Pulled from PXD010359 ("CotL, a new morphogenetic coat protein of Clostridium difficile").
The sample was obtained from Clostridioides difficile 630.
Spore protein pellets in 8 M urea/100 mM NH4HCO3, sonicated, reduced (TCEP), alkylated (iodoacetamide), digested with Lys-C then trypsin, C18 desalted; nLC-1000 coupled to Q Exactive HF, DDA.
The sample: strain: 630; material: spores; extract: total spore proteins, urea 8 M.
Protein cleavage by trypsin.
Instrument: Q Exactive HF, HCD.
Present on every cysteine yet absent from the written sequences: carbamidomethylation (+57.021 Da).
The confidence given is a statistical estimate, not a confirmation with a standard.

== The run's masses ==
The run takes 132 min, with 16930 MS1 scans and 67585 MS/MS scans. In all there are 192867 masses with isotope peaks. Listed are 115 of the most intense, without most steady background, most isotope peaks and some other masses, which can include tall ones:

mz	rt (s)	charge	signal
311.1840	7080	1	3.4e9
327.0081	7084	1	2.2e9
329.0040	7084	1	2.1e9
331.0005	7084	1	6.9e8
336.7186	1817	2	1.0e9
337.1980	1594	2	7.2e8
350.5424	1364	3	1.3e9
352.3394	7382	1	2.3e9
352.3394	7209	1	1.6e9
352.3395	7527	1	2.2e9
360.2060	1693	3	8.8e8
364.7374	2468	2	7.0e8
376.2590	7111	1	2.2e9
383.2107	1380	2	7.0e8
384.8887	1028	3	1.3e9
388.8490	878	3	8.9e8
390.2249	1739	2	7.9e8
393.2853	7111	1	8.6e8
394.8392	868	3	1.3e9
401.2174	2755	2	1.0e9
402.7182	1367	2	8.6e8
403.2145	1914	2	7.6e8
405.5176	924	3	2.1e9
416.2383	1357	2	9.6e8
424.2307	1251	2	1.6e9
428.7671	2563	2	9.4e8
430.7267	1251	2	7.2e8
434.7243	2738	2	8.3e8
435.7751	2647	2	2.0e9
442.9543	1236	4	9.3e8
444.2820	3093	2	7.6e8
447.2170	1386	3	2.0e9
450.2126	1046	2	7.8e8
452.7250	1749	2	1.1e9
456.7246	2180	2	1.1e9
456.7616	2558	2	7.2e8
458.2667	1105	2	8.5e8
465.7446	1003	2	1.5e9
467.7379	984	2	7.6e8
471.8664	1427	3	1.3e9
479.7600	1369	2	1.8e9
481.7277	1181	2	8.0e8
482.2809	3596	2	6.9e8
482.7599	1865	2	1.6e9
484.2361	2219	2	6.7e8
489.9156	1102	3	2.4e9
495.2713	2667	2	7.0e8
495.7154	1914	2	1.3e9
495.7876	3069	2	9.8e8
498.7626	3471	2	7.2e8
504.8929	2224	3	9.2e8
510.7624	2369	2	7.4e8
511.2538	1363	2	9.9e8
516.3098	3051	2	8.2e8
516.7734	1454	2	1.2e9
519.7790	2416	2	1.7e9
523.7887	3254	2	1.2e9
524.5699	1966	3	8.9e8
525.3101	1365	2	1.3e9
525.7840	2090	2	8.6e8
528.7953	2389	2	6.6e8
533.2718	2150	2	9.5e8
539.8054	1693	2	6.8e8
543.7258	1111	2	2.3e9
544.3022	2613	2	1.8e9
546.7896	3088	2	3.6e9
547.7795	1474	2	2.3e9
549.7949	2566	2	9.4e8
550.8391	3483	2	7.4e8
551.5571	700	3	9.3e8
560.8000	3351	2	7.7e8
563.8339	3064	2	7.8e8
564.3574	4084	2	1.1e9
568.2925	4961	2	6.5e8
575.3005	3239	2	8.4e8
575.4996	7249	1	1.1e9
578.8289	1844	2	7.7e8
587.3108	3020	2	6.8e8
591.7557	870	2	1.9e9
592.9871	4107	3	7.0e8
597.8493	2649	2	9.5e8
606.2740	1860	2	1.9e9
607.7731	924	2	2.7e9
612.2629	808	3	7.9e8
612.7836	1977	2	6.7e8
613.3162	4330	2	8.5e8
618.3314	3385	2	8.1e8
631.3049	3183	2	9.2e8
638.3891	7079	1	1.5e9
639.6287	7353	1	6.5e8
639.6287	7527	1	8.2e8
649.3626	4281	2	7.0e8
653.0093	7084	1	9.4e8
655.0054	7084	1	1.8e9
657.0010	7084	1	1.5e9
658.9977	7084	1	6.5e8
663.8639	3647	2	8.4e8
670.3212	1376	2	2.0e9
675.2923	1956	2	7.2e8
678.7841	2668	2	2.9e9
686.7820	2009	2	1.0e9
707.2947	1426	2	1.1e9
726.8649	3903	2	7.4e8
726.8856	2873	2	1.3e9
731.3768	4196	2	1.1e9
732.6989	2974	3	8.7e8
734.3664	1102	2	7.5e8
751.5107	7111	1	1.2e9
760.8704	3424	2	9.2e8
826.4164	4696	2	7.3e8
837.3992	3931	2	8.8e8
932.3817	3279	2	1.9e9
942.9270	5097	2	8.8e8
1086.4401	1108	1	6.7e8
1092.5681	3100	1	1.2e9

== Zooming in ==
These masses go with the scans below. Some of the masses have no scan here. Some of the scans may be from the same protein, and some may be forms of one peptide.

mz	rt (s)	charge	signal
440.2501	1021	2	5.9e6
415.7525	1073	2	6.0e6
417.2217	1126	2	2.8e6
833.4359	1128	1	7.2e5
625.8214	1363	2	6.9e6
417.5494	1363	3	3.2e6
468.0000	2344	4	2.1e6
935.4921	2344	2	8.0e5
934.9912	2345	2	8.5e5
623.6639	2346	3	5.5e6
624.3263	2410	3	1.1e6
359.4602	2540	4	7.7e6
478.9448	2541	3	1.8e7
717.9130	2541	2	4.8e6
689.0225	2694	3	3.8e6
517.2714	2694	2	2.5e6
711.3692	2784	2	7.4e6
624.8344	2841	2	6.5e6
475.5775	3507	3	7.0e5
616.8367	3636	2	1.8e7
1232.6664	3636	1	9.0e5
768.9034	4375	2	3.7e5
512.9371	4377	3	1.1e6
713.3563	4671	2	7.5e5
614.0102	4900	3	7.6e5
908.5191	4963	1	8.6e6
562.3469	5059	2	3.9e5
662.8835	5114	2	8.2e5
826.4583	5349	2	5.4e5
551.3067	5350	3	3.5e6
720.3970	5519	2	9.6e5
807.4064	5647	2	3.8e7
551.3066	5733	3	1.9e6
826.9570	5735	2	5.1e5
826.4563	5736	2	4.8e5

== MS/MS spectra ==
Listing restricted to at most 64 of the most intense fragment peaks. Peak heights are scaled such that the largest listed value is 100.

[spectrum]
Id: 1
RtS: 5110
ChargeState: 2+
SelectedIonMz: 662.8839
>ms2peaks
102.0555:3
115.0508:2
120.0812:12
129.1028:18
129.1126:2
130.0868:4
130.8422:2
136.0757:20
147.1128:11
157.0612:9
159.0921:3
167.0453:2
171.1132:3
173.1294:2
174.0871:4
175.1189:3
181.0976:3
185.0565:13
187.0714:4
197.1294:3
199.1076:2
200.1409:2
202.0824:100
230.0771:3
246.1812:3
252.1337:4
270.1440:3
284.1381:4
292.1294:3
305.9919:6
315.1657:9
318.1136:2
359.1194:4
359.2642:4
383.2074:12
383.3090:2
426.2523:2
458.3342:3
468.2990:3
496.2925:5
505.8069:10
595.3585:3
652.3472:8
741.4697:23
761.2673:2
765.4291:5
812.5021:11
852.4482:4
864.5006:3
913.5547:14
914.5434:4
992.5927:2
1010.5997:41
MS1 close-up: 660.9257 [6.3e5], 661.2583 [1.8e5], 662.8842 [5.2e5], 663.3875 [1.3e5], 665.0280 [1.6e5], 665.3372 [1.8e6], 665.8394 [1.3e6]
Putative peptide: SNLPTAPWVLVK 99%
From: D-alanine--D-alanine ligase (ddl, Q18BS9)
Peak assignments:
147.1128,y1
246.1812,y2
359.2642,y3
458.3342,y4
741.4697,y6
812.5021,y7
913.5547,y8
1010.5997,y9
505.8069,y9++
202.0824,b2
315.1657,b3
129.1028,y1-H2O
130.0868,y1-NH3
992.5927,y9-H2O
185.0565,b2-NH3
174.0871,a2
171.1132,PT-CO internal
181.0976,PT-H2O internal
199.1076,PT internal
252.1337,PTA-H2O internal
270.1440,PTA internal
284.1381,PW internal
383.2074,PWV internal
496.2925,PWVL internal
595.3585,PWVLV internal
652.3472,PTAPWV internal
159.0921,Imm-W

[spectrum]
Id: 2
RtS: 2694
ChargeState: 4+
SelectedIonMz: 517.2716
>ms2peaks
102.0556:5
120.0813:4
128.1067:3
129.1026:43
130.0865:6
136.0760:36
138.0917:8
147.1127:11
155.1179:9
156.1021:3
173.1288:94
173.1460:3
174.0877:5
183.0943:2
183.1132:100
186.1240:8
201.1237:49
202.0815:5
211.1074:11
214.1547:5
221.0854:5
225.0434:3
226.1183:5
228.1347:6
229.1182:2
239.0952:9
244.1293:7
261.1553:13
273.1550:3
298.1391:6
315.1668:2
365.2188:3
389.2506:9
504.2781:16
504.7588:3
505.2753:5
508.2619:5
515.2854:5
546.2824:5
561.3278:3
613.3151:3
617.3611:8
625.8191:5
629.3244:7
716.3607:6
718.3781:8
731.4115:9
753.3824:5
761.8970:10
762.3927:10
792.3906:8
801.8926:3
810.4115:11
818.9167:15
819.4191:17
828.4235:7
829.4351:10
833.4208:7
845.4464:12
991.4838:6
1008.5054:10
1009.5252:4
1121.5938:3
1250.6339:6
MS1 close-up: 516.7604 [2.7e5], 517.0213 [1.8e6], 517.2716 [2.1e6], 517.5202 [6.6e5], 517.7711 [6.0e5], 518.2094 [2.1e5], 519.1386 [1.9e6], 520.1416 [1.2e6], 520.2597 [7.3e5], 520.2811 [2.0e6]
Putative peptide: EVSLNSGKEIYNNLDKNK isolated at M+1 99%
From: D-alanine--D-alanine ligase (ddl, Q18BS9)
Peak assignments:
147.1127,y1
261.1553,y2
389.2506,y3
504.2781,y4
617.3611,y5
845.4464,y7
1008.5054,y8
504.7588,y8++
1121.5938,y9
1250.6339,y10
625.8191,y10++
718.3781,y12++
761.8970,y13++
508.2619,y13+++
818.9167,y14++
546.2824,y14+++
229.1182,b2
129.1026,y1-H2O
130.0865,y1-NH3
244.1293,y2-NH3
828.4235,y7-NH3
991.4838,y8-NH3
753.3824,y13-NH3++
810.4115,y14-NH3++
211.1074,b2-H2O
298.1391,b3-H2O
102.0556,a1
201.1237,a2
174.0877,NS-CO internal
186.1240,GK internal
202.0815,NS internal
228.1347,LN internal
273.1550,SGK internal
315.1668,SLN internal
136.0760,Imm-Y
762.3927,y13++ isotope
819.4191,y14++ isotope

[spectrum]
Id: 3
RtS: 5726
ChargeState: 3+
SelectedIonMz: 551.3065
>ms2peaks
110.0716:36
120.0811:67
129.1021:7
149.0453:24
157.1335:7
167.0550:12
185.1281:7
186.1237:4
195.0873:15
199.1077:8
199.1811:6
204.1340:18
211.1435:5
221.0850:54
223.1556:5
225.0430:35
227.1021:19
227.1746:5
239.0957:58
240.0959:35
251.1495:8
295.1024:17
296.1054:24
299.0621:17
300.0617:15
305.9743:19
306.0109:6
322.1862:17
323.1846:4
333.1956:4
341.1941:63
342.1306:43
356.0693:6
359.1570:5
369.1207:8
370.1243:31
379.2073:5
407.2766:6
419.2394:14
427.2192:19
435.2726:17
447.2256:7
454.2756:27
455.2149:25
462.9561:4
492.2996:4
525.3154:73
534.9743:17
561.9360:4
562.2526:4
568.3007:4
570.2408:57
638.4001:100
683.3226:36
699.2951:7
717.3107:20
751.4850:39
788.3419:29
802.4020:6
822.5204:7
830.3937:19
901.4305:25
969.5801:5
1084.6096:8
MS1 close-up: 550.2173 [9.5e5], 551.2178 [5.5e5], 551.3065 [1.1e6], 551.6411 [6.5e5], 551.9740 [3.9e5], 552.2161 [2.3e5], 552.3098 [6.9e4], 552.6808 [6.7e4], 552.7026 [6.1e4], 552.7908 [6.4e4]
Putative peptide: IPEDIDFAILALHGK 98%
From: D-alanine--D-alanine ligase (ddl, Q18BS9)
Peak assignments:
204.1340,y2
341.1941,y3
454.2756,y4
525.3154,y5
638.4001,y6
751.4850,y7
822.5204,y8
969.5801,y9
1084.6096,y10
211.1435,b2
455.2149,b4
568.3007,b5
683.3226,b6
830.3937,b7
901.4305,b8
129.1021,y1-H2O
186.1237,y2-H2O
323.1846,y3-H2O
427.2192,a4
802.4020,a7
157.1335,AI-CO internal
185.1281,AI internal
195.0873,HG internal
199.1077,PE-CO internal
199.1811,IL-CO internal
223.1556,LH-CO internal
227.1021,PE internal
227.1746,IL internal
251.1495,LH internal
322.1862,ALH internal
342.1306,PED internal
379.2073,ALHG internal
435.2726,LALH internal
447.2256,IDFA internal
570.2408,PEDID internal
717.3107,PEDIDF internal
110.0716,Imm-H
120.0811,Imm-F

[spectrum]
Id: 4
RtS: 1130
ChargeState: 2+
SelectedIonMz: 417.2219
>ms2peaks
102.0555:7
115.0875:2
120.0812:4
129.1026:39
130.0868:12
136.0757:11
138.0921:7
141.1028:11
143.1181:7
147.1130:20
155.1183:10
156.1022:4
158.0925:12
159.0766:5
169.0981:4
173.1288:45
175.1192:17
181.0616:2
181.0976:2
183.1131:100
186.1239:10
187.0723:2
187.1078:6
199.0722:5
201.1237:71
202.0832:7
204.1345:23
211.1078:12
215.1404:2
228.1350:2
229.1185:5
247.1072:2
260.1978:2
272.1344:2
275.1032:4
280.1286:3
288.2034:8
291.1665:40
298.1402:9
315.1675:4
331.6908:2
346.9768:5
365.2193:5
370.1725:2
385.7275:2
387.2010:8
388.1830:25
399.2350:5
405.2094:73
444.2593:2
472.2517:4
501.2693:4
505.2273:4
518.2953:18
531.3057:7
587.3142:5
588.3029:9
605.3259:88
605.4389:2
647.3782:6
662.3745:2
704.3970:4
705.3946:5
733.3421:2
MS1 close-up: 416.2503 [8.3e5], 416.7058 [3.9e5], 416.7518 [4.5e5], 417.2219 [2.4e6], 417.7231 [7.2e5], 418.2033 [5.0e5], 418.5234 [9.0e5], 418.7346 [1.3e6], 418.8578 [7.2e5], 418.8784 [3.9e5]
Putative peptide: EVSLNSGK 99%
From: D-alanine--D-alanine ligase (ddl, Q18BS9)
Peak assignments:
147.1130,y1
204.1345,y2
291.1665,y3
405.2094,y4
518.2953,y5
605.3259,y6
704.3970,y7
229.1185,b2
129.1026,y1-H2O
130.0868,y1-NH3
186.1239,y2-H2O
187.1078,y2-NH3
387.2010,y4-H2O
388.1830,y4-NH3
501.2693,y5-NH3
587.3142,y6-H2O
588.3029,y6-NH3
211.1078,b2-H2O
298.1402,b3-H2O
102.0555,a1
201.1237,a2
202.0832,NS internal
228.1350,LN internal
315.1675,SLN internal

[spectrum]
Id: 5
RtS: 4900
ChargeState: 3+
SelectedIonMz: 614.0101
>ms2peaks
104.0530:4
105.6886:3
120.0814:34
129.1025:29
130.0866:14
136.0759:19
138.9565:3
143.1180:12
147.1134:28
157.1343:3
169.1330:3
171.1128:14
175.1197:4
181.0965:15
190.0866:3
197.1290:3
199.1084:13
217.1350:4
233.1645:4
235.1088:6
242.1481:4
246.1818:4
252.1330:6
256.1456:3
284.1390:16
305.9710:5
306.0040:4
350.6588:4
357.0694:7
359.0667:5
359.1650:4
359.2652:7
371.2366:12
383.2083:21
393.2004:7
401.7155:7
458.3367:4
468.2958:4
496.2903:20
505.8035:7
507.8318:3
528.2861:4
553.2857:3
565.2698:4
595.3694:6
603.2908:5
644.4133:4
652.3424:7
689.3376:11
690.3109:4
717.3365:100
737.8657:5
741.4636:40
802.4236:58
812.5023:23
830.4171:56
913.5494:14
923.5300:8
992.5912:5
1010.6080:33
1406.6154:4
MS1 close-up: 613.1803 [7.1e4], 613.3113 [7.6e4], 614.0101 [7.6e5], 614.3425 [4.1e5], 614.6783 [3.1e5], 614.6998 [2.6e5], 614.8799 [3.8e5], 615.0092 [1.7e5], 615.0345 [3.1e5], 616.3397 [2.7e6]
Against scan 1, the neutral mass is about 515.26 Da heavier. Shared peaks include scan 1's y2, y3, y4, y6, y7, y8, y9 and y9++. Shifted by that mass: scan 1's b2 to 717.3365 (b6 here), b3 to 830.4171 (b7 here).
Putative peptide: MLRDSNLPTAPWVLVK 99%
From: D-alanine--D-alanine ligase (ddl, Q18BS9)
Peak assignments:
147.1134,y1
246.1818,y2
359.2652,y3
458.3367,y4
644.4133,y5
741.4636,y6
371.2366,y6++
812.5023,y7
913.5494,y8
1010.6080,y9
505.8035,y9++
603.2908,b5
717.3365,b6
359.1650,b6++
830.4171,b7
129.1025,y1-H2O
130.0866,y1-NH3
992.5912,y9-H2O
350.6588,b6-NH3++
217.1350,a2
689.3376,a6
802.4236,a7
171.1128,PT-CO internal
181.0965,PT-H2O internal
199.1084,PT internal
256.1456,PW-CO internal
284.1390,PW internal
383.2083,PWV internal
496.2903,PWVL internal
652.3424,PTAPWV internal
104.0530,Imm-M

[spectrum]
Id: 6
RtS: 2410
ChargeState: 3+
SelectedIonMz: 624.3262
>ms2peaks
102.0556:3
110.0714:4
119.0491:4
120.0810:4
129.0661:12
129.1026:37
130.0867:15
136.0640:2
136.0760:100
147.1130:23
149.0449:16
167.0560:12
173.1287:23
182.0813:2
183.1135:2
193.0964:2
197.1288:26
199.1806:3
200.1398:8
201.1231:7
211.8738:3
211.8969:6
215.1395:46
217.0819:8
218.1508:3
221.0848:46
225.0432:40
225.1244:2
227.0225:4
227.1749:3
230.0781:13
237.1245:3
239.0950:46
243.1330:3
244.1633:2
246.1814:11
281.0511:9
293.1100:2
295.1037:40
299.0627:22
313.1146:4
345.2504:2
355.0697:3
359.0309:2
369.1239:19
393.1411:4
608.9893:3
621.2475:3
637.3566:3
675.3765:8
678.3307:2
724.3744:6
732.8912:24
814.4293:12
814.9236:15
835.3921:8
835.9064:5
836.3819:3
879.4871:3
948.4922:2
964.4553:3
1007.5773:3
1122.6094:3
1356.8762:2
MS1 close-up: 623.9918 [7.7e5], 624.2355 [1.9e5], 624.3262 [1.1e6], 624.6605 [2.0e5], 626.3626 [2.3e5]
Putative peptide: EIYN[Deamidated]NLDKNKYEVVK isolated at M+1 85%
From: D-alanine--D-alanine ligase (ddl, Q18BS9)
Peak assignments:
147.1130,y1
246.1814,y2
345.2504,y3
173.1287,y3++
637.3566,y5
879.4871,y7
1007.5773,y8
1122.6094,y9
675.3765,y11++
732.8912,y12++
814.4293,y13++
243.1330,b2
129.1026,y1-H2O
130.0867,y1-NH3
724.3744,y12-NH3++
225.1244,b2-H2O
102.0556,a1
215.1395,a2
393.1411,YN[Deamidated]N internal
136.0760,Imm-Y
814.9236,y13++ isotope

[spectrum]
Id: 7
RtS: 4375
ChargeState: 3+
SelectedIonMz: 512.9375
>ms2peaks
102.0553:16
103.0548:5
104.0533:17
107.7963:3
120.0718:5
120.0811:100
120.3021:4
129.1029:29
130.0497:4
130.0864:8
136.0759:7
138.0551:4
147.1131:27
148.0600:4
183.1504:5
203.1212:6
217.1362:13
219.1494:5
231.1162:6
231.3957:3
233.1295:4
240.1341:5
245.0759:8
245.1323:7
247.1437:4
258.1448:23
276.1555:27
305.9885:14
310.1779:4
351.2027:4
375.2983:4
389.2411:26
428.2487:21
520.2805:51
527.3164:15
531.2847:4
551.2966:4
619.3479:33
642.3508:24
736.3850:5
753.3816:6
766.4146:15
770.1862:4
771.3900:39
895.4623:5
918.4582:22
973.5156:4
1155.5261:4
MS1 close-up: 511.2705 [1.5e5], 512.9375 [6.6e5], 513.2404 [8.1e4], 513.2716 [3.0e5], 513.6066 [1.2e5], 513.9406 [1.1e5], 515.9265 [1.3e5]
Putative peptide: KGLEVDEFVMIEK 99%
From: D-alanine--D-alanine ligase (ddl, Q18BS9)
Peak assignments:
147.1131,y1
276.1555,y2
389.2411,y3
520.2805,y4
619.3479,y5
310.1779,y5++
766.4146,y6
895.4623,y7
428.2487,b4
527.3164,b5
642.3508,b6
771.3900,b7
918.4582,b8
129.1029,y1-H2O
130.0864,y1-NH3
258.1448,y2-H2O
753.3816,b7-H2O
203.1212,VM-CO internal
217.1362,MI-CO internal
219.1494,FV-CO internal
231.1162,VM internal
245.0759,DE internal
245.1323,MI internal
247.1437,FV internal
102.0553,Imm-E
104.0533,Imm-M
120.0811,Imm-F

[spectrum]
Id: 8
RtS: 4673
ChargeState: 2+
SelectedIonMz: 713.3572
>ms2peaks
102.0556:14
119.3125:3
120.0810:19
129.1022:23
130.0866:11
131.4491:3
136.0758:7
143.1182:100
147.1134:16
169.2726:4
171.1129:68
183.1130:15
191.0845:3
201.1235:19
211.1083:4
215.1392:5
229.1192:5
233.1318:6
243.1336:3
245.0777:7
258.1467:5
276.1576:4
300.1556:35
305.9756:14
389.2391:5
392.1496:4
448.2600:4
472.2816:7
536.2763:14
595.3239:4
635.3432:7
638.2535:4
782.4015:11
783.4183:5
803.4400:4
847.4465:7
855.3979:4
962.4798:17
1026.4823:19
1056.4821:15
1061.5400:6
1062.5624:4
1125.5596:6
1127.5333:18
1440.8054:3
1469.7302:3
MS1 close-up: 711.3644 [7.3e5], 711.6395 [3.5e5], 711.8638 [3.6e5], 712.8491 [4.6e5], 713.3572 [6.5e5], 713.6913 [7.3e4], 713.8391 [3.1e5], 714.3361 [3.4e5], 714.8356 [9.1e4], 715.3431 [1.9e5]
Putative peptide: GLEVDEFVM[Oxidation]IEK isolated at M+1 99%
From: D-alanine--D-alanine ligase (ddl, Q18BS9)
Peak assignments:
147.1134,y1
276.1576,y2
389.2391,y3
536.2763,y4
635.3432,y5
1026.4823,y8
1125.5596,y9
171.1129,b2
300.1556,b3
129.1022,y1-H2O
130.0866,y1-NH3
258.1467,y2-H2O
962.4798,y8-CH4SO
143.1182,a2
201.1235,EV-CO internal
211.1083,EV-H2O internal
215.1392,LE-CO internal
229.1192,EV internal
243.1336,LE internal
245.0777,DE internal
102.0556,Imm-E
120.0810,Imm-F

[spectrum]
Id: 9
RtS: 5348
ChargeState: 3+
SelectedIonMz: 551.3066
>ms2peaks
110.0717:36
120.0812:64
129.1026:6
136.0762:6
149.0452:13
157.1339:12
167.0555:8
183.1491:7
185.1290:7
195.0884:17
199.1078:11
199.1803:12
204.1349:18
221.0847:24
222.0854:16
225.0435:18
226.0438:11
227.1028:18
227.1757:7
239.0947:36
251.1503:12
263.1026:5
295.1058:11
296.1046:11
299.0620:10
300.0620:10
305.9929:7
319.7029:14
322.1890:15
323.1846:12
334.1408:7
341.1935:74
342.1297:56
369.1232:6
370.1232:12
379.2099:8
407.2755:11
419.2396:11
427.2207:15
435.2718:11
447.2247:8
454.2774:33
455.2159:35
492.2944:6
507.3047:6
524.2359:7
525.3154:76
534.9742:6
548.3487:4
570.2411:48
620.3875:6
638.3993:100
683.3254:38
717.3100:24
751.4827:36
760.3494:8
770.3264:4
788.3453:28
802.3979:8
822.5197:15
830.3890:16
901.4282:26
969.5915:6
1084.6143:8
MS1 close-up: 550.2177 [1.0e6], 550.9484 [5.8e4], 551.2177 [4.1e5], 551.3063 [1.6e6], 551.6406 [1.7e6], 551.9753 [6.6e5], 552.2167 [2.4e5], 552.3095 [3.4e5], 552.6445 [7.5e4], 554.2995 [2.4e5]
The same precursor as scan 3, but 6 min earlier. The peaks in common include scan 3's y3, y4, y5, y6, y7, y8, y9 and y10.
Putative peptide: IPEDIDFAILALHGK 99%
From: D-alanine--D-alanine ligase (ddl, Q18BS9)
Peak assignments:
204.1349,y2
341.1935,y3
454.2774,y4
525.3154,y5
638.3993,y6
319.7029,y6++
751.4827,y7
822.5197,y8
969.5915,y9
1084.6143,y10
455.2159,b4
683.3254,b6
830.3890,b7
901.4282,b8
129.1026,y1-H2O
323.1846,y3-H2O
183.1491,a2
427.2207,a4
802.3979,a7
157.1339,AI-CO internal
185.1290,AI internal
195.0884,HG internal
199.1078,PE-CO internal
199.1803,IL-CO internal
227.1028,PE internal
227.1757,IL internal
251.1503,LH internal
263.1026,DF internal
322.1890,ALH internal
334.1408,DFA internal
342.1297,PED internal
379.2099,ALHG internal
435.2718,LALH internal
447.2247,IDFA internal
570.2411,PEDID internal
717.3100,PEDIDF internal
110.0717,Imm-H
120.0812,Imm-F

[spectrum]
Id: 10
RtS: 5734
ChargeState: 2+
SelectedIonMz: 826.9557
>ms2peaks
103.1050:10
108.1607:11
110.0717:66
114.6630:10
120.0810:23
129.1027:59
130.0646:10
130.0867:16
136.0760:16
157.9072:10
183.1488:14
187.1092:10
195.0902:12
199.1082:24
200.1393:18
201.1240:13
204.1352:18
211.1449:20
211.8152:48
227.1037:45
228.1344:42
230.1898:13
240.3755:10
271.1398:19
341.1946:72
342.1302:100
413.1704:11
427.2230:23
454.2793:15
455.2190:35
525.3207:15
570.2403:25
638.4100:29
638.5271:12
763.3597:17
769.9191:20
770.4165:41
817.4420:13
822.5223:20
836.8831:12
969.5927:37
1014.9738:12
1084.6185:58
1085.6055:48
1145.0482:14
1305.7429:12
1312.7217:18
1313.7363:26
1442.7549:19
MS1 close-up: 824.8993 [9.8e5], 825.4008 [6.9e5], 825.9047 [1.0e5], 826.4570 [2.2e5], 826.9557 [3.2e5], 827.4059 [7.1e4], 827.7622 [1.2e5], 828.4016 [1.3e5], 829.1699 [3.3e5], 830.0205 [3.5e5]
Putative peptide: IPEDIDFAILALHGK isolated at M+1 99%
From: D-alanine--D-alanine ligase (ddl, Q18BS9)
Peak assignments:
204.1352,y2
341.1946,y3
454.2793,y4
525.3207,y5
822.5223,y8
969.5927,y9
1084.6185,y10
1312.7217,y12
769.9191,y14++
211.1449,b2
455.2190,b4
129.1027,y1-H2O
130.0867,y1-NH3
187.1092,y2-NH3
183.1488,a2
427.2230,a4
195.0902,HG internal
199.1082,PE-CO internal
227.1037,PE internal
342.1302,PED internal
570.2403,PEDID internal
110.0717,Imm-H
120.0810,Imm-F
770.4165,y14++ isotope
1313.7363,y12 isotope

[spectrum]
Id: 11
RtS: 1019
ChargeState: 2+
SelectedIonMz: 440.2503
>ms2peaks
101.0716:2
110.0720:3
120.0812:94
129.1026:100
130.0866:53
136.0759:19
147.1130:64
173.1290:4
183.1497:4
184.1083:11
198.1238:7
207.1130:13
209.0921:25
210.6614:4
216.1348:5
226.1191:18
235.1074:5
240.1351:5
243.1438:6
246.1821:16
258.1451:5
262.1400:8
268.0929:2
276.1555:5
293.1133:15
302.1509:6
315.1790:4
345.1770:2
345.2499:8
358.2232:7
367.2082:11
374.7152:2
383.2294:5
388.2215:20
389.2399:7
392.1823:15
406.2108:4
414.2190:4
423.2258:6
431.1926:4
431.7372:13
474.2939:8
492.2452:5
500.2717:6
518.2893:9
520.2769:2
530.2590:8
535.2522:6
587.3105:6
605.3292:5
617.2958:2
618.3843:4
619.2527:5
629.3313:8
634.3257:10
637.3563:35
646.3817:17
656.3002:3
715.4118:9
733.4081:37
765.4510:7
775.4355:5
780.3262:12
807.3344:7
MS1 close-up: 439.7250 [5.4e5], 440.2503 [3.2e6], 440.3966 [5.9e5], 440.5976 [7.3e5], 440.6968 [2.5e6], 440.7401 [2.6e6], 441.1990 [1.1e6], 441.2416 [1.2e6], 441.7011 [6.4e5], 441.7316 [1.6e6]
Putative peptide: NKYEVVK 99%
From: D-alanine--D-alanine ligase (ddl, Q18BS9)
Peak assignments:
147.1130,y1
246.1821,y2
345.2499,y3
474.2939,y4
637.3563,y5
765.4510,y6
383.2294,y6++
243.1438,b2
406.2108,b3
535.2522,b4
634.3257,b5
129.1026,y1-H2O
130.0866,y1-NH3
374.7152,y6-NH3++
226.1191,b2-NH3
617.2958,b5-NH3
431.7372,parent-NH3++
392.1823,YEV internal
520.2769,KYEV internal
136.0759,Imm-Y

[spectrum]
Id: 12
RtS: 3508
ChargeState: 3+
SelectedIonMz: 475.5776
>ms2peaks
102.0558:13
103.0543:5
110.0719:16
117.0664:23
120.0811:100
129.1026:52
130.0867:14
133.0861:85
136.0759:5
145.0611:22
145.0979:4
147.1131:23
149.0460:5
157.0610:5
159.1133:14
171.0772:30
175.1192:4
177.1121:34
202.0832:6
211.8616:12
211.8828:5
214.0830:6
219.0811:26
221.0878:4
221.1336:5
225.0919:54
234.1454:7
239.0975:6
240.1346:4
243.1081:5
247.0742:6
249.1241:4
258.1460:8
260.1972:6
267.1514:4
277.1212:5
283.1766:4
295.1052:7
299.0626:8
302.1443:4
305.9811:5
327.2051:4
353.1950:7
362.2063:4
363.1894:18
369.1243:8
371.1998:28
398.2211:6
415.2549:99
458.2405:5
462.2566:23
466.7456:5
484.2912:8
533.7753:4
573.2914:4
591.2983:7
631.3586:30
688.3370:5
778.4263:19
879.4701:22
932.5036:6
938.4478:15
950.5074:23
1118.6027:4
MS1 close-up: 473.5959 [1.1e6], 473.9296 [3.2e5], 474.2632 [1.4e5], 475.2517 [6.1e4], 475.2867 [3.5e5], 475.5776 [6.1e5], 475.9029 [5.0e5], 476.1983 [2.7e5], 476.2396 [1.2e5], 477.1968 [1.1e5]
Putative peptide: SGGSSVATFFIHSK 99%
From: D-alanine--D-alanine ligase (ddl, Q18BS9)
Peak assignments:
147.1131,y1
234.1454,y2
371.1998,y3
484.2912,y4
631.3586,y5
778.4263,y6
879.4701,y7
950.5074,y8
145.0611,b2
202.0832,b3
129.1026,y1-H2O
130.0867,y1-NH3
353.1950,y3-H2O
932.5036,y8-H2O
1118.6027,y10-H2O
117.0664,a2
240.1346,SVA-H2O internal
258.1460,SVA internal
398.2211,FIH internal
110.0719,Imm-H
120.0811,Imm-F

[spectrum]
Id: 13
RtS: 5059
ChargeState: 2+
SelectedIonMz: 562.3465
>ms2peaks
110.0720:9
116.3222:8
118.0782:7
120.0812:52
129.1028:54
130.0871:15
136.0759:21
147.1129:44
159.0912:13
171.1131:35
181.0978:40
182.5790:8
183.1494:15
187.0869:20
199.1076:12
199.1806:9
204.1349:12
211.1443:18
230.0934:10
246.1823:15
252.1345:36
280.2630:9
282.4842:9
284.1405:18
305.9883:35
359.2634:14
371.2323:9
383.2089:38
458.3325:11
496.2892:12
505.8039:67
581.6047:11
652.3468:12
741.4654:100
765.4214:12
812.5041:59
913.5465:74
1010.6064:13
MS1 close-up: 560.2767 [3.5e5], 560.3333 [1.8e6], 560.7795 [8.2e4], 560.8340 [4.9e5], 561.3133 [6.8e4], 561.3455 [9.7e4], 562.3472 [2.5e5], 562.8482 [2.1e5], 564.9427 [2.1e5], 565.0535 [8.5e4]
Compared with scan 1, the neutral mass is about 201.07 Da lighter. The peaks in common include that scan's y2, y3, y4, y6, y7, y8, y9 and y9++.
Putative peptide: LPTAPWVLVK 99%
From: D-alanine--D-alanine ligase (ddl, Q18BS9)
Peak assignments:
147.1129,y1
246.1823,y2
359.2634,y3
458.3325,y4
741.4654,y6
371.2323,y6++
812.5041,y7
913.5465,y8
1010.6064,y9
505.8039,y9++
211.1443,b2
765.4214,b7
129.1028,y1-H2O
130.0871,y1-NH3
183.1494,a2
171.1131,PT-CO internal
181.0978,PT-H2O internal
199.1076,PT internal
284.1405,PW internal
383.2089,PWV internal
496.2892,PWVL internal
652.3468,PTAPWV internal
159.0912,Imm-W

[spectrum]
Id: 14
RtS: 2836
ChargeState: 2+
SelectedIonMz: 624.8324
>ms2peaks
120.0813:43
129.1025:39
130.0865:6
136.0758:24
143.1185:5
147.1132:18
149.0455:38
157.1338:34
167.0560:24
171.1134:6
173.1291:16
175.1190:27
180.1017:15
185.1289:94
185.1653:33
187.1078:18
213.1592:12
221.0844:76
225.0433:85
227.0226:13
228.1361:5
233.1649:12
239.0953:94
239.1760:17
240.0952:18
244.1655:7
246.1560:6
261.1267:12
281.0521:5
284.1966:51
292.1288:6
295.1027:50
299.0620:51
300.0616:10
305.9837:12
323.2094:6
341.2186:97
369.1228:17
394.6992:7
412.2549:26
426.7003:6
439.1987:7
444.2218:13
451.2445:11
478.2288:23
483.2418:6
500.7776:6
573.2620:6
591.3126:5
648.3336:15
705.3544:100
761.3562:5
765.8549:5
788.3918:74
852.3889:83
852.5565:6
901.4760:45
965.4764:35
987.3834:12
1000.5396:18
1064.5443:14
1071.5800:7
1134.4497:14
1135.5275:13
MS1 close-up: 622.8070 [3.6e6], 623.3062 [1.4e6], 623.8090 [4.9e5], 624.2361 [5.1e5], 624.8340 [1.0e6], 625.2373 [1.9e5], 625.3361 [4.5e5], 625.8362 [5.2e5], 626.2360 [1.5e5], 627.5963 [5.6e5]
Putative peptide: IAVIM[Oxidation]GGISSER 99%
From: D-alanine--D-alanine ligase (ddl, Q18BS9)
Peak assignments:
175.1190,y1
478.2288,y4
591.3126,y5
648.3336,y6
705.3544,y7
852.3889,y8
426.7003,y8++
965.4764,y9
483.2418,y9++
1064.5443,y10
185.1289,b2
284.1966,b3
788.3918,y8-CH4SO
394.6992,y8-CH4SO++
901.4760,y9-CH4SO
451.2445,y9-CH4SO++
1000.5396,y10-CH4SO
1071.5800,y11-CH4SO
157.1338,a2
228.1361,GGI internal

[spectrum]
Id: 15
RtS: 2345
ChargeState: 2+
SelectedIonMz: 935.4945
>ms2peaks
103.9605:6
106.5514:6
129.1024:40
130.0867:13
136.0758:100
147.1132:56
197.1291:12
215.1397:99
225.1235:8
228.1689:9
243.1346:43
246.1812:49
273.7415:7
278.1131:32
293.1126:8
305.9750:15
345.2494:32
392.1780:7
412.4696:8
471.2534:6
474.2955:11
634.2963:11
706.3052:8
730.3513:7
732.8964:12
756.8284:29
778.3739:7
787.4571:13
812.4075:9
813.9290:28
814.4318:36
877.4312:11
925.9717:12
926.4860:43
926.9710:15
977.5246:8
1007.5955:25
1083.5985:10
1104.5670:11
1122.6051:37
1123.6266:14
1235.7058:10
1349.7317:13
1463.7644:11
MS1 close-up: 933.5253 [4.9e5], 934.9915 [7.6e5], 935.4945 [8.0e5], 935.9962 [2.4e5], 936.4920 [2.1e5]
Putative peptide: EIYNNLDKNKYEVVK isolated at M+1 99%
From: D-alanine--D-alanine ligase (ddl, Q18BS9)
Peak assignments:
147.1132,y1
246.1812,y2
345.2494,y3
474.2955,y4
1007.5955,y8
1122.6051,y9
1235.7058,y10
1349.7317,y11
1463.7644,y12
813.9290,y13++
243.1346,b2
812.4075,b13++
129.1024,y1-H2O
130.0867,y1-NH3
228.1689,y2-H2O
225.1235,b2-H2O
730.3513,b6-NH3
215.1397,a2
925.9717,parent-H2O++
926.4860,parent-NH3++
278.1131,YN internal
293.1126,YE internal
471.2534,NLDK internal
136.0758,Imm-Y
814.4318,y13++ isotope

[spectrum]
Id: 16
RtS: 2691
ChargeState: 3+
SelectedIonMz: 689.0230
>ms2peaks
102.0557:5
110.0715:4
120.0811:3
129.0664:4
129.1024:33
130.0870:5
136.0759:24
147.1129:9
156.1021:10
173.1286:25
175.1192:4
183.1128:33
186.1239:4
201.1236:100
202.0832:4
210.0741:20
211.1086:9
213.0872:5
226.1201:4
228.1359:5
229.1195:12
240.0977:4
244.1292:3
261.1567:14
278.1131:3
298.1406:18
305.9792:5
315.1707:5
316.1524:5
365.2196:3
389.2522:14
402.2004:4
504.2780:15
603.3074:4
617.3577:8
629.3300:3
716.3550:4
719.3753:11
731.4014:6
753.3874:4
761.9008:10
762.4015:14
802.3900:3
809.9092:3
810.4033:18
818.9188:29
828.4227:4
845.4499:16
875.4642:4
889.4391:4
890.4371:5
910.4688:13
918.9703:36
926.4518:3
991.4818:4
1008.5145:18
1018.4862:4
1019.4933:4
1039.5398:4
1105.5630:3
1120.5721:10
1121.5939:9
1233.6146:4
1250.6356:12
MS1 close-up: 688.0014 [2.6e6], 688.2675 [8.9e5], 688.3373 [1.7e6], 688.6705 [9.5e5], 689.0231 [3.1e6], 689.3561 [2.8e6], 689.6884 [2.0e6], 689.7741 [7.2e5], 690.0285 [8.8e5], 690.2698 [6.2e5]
Putative peptide: EVSLNSGKEIYNNLDKNK 99%
From: D-alanine--D-alanine ligase (ddl, Q18BS9)
Peak assignments:
147.1129,y1
261.1567,y2
389.2522,y3
504.2780,y4
617.3577,y5
731.4014,y6
845.4499,y7
1008.5145,y8
1121.5939,y9
1250.6356,y10
761.9008,y13++
818.9188,y14++
875.4642,y15++
918.9703,y16++
229.1195,b2
316.1524,b3
129.1024,y1-H2O
130.0870,y1-NH3
244.1292,y2-NH3
828.4227,y7-NH3
991.4818,y8-NH3
1233.6146,y10-NH3
753.3874,y13-NH3++
809.9092,y14-H2O++
810.4033,y14-NH3++
910.4688,y16-NH3++
211.1086,b2-H2O
298.1406,b3-H2O
926.4518,b9-H2O
1039.5398,b10-H2O
716.3550,b13-NH3++
102.0557,a1
201.1236,a2
186.1239,GK internal
202.0832,NS internal
228.1359,LN internal
278.1131,YN internal
402.2004,SLNS internal
136.0759,Imm-Y
762.4015,y13++ isotope

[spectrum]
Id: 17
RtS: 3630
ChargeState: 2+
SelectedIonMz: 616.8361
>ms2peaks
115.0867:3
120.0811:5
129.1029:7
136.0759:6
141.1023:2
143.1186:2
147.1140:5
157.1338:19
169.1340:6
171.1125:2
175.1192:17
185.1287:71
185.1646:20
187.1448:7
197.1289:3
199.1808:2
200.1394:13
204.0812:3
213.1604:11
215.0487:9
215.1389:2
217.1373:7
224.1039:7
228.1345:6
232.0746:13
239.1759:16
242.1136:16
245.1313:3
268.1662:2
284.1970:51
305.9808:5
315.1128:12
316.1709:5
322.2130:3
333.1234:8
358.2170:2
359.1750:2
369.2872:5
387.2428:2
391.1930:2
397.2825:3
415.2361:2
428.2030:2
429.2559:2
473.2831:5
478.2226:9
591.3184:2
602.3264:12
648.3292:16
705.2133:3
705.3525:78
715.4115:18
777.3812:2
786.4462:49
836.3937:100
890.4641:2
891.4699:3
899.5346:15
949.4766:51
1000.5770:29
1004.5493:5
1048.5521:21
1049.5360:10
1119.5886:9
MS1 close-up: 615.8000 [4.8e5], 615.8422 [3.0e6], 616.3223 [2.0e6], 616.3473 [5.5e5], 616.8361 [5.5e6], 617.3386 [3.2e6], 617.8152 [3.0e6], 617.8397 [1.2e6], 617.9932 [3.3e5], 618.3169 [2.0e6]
Against scan 14, this peptide measures about 15.99 Da lighter. Shared peaks include scan 14's b2, b3, y1, y4, y5, y6 and y7. Moved by the same mass: scan 14's y8 to 836.3937, y9 to 949.4766, y10 to 1048.5521.
Putative peptide: IAVIMGGISSER 99%
From: D-alanine--D-alanine ligase (ddl, Q18BS9)
Peak assignments:
175.1192,y1
391.1930,y3
478.2226,y4
591.3184,y5
648.3292,y6
705.3525,y7
836.3937,y8
949.4766,y9
1048.5521,y10
1119.5886,y11
185.1287,b2
284.1970,b3
397.2825,b4
157.1338,a2
369.2872,a4
143.1186,AV-CO internal
171.1125,AV internal
185.1646,VI-CO internal
213.1604,VI internal
217.1373,IM-CO internal
228.1345,GGI internal
245.1313,IM internal
359.1750,IMGG internal
415.2361,AVIM internal

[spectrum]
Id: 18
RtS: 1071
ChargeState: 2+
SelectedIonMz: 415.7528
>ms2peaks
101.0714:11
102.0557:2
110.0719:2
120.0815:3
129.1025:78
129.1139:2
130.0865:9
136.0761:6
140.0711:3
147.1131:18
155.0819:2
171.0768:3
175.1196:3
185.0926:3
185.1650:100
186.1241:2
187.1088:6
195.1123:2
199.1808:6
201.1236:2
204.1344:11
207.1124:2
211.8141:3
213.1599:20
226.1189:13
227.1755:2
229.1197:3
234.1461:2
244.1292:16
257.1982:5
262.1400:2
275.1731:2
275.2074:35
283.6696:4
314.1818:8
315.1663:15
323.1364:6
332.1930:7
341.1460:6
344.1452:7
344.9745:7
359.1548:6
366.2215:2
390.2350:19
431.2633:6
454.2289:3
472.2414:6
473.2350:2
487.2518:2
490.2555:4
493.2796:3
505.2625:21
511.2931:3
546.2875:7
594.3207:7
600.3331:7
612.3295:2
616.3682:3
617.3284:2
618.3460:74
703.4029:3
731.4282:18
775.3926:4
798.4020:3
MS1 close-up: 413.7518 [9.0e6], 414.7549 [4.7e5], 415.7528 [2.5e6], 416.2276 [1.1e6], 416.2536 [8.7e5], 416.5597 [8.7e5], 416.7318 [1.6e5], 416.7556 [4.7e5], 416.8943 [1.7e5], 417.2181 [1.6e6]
Putative peptide: VIIDDKK 95%
From: D-alanine--D-alanine ligase (ddl, Q18BS9)
Peak assignments:
147.1131,y1
275.2074,y2
390.2350,y3
505.2625,y4
618.3460,y5
731.4282,y6
366.2215,y6++
213.1599,b2
129.1025,y1-H2O
130.0865,y1-NH3
257.1982,y2-H2O
487.2518,y4-H2O
244.1292,y4-H2O++
600.3331,y5-H2O
185.1650,a2
199.1808,II-CO internal
201.1236,ID-CO internal
227.1755,II internal
229.1197,ID internal
344.1452,IDD internal
359.1548,DDK internal
472.2414,IDDK internal

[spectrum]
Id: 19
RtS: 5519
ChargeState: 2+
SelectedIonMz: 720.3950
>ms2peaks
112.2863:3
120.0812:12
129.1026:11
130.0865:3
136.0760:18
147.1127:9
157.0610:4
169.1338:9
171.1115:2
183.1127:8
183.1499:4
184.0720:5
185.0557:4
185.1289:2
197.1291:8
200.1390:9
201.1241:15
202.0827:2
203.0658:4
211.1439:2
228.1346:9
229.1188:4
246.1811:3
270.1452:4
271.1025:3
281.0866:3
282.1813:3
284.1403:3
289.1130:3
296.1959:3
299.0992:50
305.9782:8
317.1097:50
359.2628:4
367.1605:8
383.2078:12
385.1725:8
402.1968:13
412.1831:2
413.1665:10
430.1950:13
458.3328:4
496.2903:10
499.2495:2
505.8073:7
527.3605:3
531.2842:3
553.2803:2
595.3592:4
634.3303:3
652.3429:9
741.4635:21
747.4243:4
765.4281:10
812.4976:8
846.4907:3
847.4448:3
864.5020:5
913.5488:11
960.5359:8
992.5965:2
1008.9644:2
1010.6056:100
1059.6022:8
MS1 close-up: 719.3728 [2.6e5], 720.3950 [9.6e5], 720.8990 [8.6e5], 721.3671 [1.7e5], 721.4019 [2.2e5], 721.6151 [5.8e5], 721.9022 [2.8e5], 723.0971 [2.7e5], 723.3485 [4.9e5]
Compared with scan 1, this peptide measures about 115.02 Da heavier. Shared peaks include scan 1's y2, y3, y4, y6, y7, y8, y9 and y9++. Moved by the same mass: scan 1's b2 to 317.1097 (b3 here), b3 to 430.1950 (b4 here).
Putative peptide: DSNLPTAPWVLVK 99%
From: D-alanine--D-alanine ligase (ddl, Q18BS9)
Peak assignments:
147.1127,y1
246.1811,y2
359.2628,y3
458.3328,y4
741.4635,y6
812.4976,y7
913.5488,y8
1010.6056,y9
505.8073,y9++
203.0658,b2
317.1097,b3
430.1950,b4
129.1026,y1-H2O
130.0865,y1-NH3
992.5965,y9-H2O
185.0557,b2-H2O
299.0992,b3-H2O
412.1831,b4-H2O
413.1665,b4-NH3
289.1130,a3
402.1968,a4
183.1499,LP-CO internal
184.0720,SN-H2O internal
200.1390,NL-CO internal
202.0827,SN internal
211.1439,LP internal
228.1346,NL internal
270.1452,PTA internal
284.1403,PW internal
383.2078,PWV internal
496.2903,PWVL internal
553.2803,PTAPW internal
595.3592,PWVLV internal
652.3429,PTAPWV internal

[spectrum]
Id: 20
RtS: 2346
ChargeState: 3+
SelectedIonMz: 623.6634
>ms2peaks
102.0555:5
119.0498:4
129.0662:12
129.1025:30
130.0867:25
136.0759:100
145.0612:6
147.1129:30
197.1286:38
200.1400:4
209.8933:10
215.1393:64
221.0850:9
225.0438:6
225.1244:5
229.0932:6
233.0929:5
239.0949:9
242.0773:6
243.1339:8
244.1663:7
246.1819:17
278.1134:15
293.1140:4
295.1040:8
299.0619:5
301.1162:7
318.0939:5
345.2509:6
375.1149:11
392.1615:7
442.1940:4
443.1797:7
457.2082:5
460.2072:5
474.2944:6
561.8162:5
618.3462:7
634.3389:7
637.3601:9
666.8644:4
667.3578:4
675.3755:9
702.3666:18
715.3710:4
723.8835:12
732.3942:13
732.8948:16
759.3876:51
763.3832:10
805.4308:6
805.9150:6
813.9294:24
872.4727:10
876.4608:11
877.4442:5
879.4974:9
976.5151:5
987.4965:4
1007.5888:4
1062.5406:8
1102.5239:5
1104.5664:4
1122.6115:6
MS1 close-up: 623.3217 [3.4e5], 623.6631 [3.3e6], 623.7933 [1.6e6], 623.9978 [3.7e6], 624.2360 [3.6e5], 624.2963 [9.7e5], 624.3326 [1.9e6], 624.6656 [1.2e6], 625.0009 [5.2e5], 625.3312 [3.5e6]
Compared with scan 11, this peptide measures about 989.48 Da heavier. Recurring here: that scan's y1, y2, y3, y4 and y5.
Putative peptide: EIYNNLDKNKYEVVK 99%
From: D-alanine--D-alanine ligase (ddl, Q18BS9)
Peak assignments:
147.1129,y1
246.1819,y2
345.2509,y3
474.2944,y4
637.3601,y5
879.4974,y7
1007.5888,y8
1122.6115,y9
561.8162,y9++
618.3462,y10++
675.3755,y11++
732.3942,y12++
813.9294,y13++
243.1339,b2
129.1025,y1-H2O
130.0867,y1-NH3
666.8644,y11-NH3++
723.8835,y12-NH3++
225.1244,b2-H2O
102.0555,a1
215.1393,a2
229.0932,NN internal
278.1134,YN internal
293.1140,YE internal
457.2082,NNLD internal
136.0759,Imm-Y
732.8948,y12++ isotope
Further peaks fit a co-eluting peptide: GSDDLGPEDTLK/2 at m/z 623.79, with b2 145.0612, b4 375.1149, y6 702.3666, y7 759.3876, y8 872.4727, y9 987.4965, y10 1102.5239

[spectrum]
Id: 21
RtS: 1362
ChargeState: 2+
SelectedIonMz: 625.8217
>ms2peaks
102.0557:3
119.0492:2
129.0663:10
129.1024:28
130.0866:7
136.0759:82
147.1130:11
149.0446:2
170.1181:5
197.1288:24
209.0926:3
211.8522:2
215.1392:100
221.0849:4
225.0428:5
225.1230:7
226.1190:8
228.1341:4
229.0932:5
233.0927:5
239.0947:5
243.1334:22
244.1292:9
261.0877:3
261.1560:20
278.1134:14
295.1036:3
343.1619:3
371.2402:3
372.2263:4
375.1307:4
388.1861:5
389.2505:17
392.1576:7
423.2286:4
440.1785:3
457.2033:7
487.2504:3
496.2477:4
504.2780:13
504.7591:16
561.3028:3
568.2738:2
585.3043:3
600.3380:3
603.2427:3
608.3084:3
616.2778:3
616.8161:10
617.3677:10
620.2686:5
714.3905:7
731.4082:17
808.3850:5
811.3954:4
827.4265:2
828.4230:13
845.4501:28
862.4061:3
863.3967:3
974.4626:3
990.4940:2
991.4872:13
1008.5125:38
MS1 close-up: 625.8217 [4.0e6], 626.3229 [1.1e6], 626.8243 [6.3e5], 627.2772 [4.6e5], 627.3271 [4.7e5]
Relative to scan 20, the neutral mass is about 618.34 Da lighter. Shared peaks include that scan's b2 and y1. Moved by the same mass, divided by the ion's charge: scan 20's y7 to 261.1560 (y2 here), y8 to 389.2505 (y3 here), y9 to 504.2780 (y4 here), y12++ to 423.2286 (y7++ here), y13++ to 504.7591 (y8++ here).
Putative peptide: EIYNNLDKNK 99%
From: D-alanine--D-alanine ligase (ddl, Q18BS9)
Peak assignments:
147.1130,y1
261.1560,y2
389.2505,y3
504.2780,y4
617.3677,y5
731.4082,y6
845.4501,y7
423.2286,y7++
1008.5125,y8
504.7591,y8++
561.3028,y9++
243.1334,b2
862.4061,b7
990.4940,b8
129.1024,y1-H2O
130.0866,y1-NH3
244.1292,y2-NH3
371.2402,y3-H2O
372.2263,y3-NH3
487.2504,y4-NH3
600.3380,y5-NH3
828.4230,y7-NH3
991.4872,y8-NH3
496.2477,y8-NH3++
225.1230,b2-H2O
388.1861,b3-H2O
616.2778,b5-H2O
102.0557,a1
215.1392,a2
616.8161,parent-H2O++
228.1341,NL internal
229.0932,NN internal
278.1134,YN internal
343.1619,NLD internal
392.1576,YNN internal
457.2033,NNLD internal
136.0759,Imm-Y

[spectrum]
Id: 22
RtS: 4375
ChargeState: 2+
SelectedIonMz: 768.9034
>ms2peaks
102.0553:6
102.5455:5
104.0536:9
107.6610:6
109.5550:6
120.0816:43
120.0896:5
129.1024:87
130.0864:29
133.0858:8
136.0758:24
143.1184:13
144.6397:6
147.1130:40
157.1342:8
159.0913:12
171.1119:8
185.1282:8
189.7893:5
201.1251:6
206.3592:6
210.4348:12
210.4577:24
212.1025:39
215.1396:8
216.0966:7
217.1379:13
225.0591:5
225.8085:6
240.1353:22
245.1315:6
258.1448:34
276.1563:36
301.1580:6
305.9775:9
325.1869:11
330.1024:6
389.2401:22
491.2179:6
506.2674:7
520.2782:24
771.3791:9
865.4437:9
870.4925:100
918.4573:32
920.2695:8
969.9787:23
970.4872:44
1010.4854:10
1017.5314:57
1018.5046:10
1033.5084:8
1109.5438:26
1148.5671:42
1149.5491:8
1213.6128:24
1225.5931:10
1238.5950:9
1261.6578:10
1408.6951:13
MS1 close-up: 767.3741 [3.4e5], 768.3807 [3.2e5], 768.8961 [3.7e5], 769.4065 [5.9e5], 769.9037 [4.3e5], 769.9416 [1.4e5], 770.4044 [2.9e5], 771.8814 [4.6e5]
Same neutral mass as scan 7, at another charge and at about the same time. Shared peaks include that scan's b7, b8, y1, y2, y3 and y4.
Putative peptide: KGLEVDEFVMIEK 99%
From: D-alanine--D-alanine ligase (ddl, Q18BS9)
Peak assignments:
147.1130,y1
276.1563,y2
389.2401,y3
520.2782,y4
1010.4854,y8
1109.5438,y9
1238.5950,y10
1408.6951,y12
771.3791,b7
918.4573,b8
1017.5314,b9
1148.5671,b10
1261.6578,b11
129.1024,y1-H2O
130.0864,y1-NH3
258.1448,y2-H2O
143.1184,GL-CO internal
171.1119,GL internal
217.1379,MI-CO internal
245.1315,MI internal
491.2179,VDEF internal
102.0553,Imm-E
104.0536,Imm-M
120.0816,Imm-F

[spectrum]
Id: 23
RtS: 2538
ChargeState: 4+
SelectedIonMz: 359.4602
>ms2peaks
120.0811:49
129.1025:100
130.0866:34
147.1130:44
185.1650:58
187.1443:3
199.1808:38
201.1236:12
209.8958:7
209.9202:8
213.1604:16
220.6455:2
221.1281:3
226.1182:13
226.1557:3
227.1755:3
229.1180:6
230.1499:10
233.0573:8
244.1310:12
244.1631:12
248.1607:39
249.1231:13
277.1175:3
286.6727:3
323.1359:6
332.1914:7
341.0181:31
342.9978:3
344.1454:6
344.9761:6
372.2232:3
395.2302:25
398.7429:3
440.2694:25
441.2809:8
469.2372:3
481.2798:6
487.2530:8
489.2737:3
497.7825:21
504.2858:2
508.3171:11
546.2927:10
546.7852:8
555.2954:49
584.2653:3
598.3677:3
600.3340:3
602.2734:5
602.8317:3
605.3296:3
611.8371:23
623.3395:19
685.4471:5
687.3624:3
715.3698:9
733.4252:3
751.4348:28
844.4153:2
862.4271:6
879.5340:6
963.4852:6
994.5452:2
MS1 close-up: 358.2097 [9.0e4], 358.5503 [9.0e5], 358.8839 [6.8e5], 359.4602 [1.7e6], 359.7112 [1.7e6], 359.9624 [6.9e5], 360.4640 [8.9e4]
Compared with scan 18, the neutral mass is about 604.32 Da heavier. Shared peaks include scan 18's b2 and y1. Shifted by that mass: scan 18's y2 to 879.5340 (y7 here).
Putative peptide: VIIDDKKDIFTK 99%
From: D-alanine--D-alanine ligase (ddl, Q18BS9)
Peak assignments:
147.1130,y1
248.1607,y2
395.2302,y3
508.3171,y4
623.3395,y5
751.4348,y6
879.5340,y7
440.2694,y7++
497.7825,y8++
332.1914,y8+++
555.2954,y9++
611.8371,y10++
213.1604,b2
129.1025,y1-H2O
130.0866,y1-NH3
230.1499,y2-H2O
605.3296,y5-H2O
733.4252,y6-H2O
489.2737,y8-NH3++
546.2927,y9-H2O++
546.7852,y9-NH3++
602.8317,y10-H2O++
185.1650,a2
199.1808,II-CO internal
201.1236,ID-CO internal
221.1281,FT-CO internal
227.1755,II internal
229.1180,ID internal
244.1310,DK internal
249.1231,FT internal
344.1454,IDD internal
372.2232,DKK internal
487.2530,DDKK internal
504.2858,KDIF internal
120.0811,Imm-F

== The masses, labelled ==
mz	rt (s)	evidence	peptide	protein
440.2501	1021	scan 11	NKYEVVK	ddl
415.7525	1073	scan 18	VIIDDKK	ddl
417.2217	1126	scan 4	EVSLNSGK	ddl
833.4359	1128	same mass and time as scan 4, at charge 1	EVSLNSGK	ddl
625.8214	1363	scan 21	EIYNNLDKNK	ddl
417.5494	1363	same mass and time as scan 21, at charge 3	EIYNNLDKNK	ddl
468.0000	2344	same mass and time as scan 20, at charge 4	EIYNNLDKNKYEVVK	ddl
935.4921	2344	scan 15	EIYNNLDKNKYEVVK isolated at M+1	ddl
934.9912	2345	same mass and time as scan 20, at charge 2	EIYNNLDKNKYEVVK	ddl
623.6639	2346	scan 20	EIYNNLDKNKYEVVK	ddl
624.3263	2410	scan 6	EIYN[Deamidated]NLDKNKYEVVK isolated at M+1	ddl
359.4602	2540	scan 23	VIIDDKKDIFTK	ddl
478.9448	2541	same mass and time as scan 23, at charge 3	VIIDDKKDIFTK	ddl
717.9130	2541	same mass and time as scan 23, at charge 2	VIIDDKKDIFTK	ddl
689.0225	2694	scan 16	EVSLNSGKEIYNNLDKNK	ddl
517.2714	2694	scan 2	EVSLNSGKEIYNNLDKNK isolated at M+1	ddl
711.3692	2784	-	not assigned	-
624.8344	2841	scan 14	IAVIM[Oxidation]GGISSER	ddl
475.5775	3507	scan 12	SGGSSVATFFIHSK	ddl
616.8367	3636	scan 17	IAVIMGGISSER	ddl
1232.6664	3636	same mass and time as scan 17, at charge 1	IAVIMGGISSER	ddl
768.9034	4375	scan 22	KGLEVDEFVMIEK	ddl
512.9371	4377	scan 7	KGLEVDEFVMIEK	ddl
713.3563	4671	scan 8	GLEVDEFVM[Oxidation]IEK isolated at M+1	ddl
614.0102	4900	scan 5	MLRDSNLPTAPWVLVK	ddl
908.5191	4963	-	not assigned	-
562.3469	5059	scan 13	LPTAPWVLVK	ddl
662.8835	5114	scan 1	SNLPTAPWVLVK	ddl
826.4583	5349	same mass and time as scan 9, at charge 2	IPEDIDFAILALHGK	ddl
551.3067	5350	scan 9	IPEDIDFAILALHGK	ddl
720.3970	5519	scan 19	DSNLPTAPWVLVK	ddl
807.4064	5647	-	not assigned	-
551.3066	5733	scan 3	IPEDIDFAILALHGK	ddl
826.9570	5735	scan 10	IPEDIDFAILALHGK isolated at M+1	ddl
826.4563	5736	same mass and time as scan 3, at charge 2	IPEDIDFAILALHGK	ddl

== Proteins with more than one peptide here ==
- Scans 1, 2, 3, 4, 5, 6, 7, 8, 9, 10, 11, 12, 13, 14, 15, 16, 17, 18, 19, 20, 21, 22 and 23: 16 peptides of D-alanine--D-alanine ligase (ddl, Q18BS9). These scans cover residues 3-64, 102-117, 140-153 and 162-174 of its 299 residues.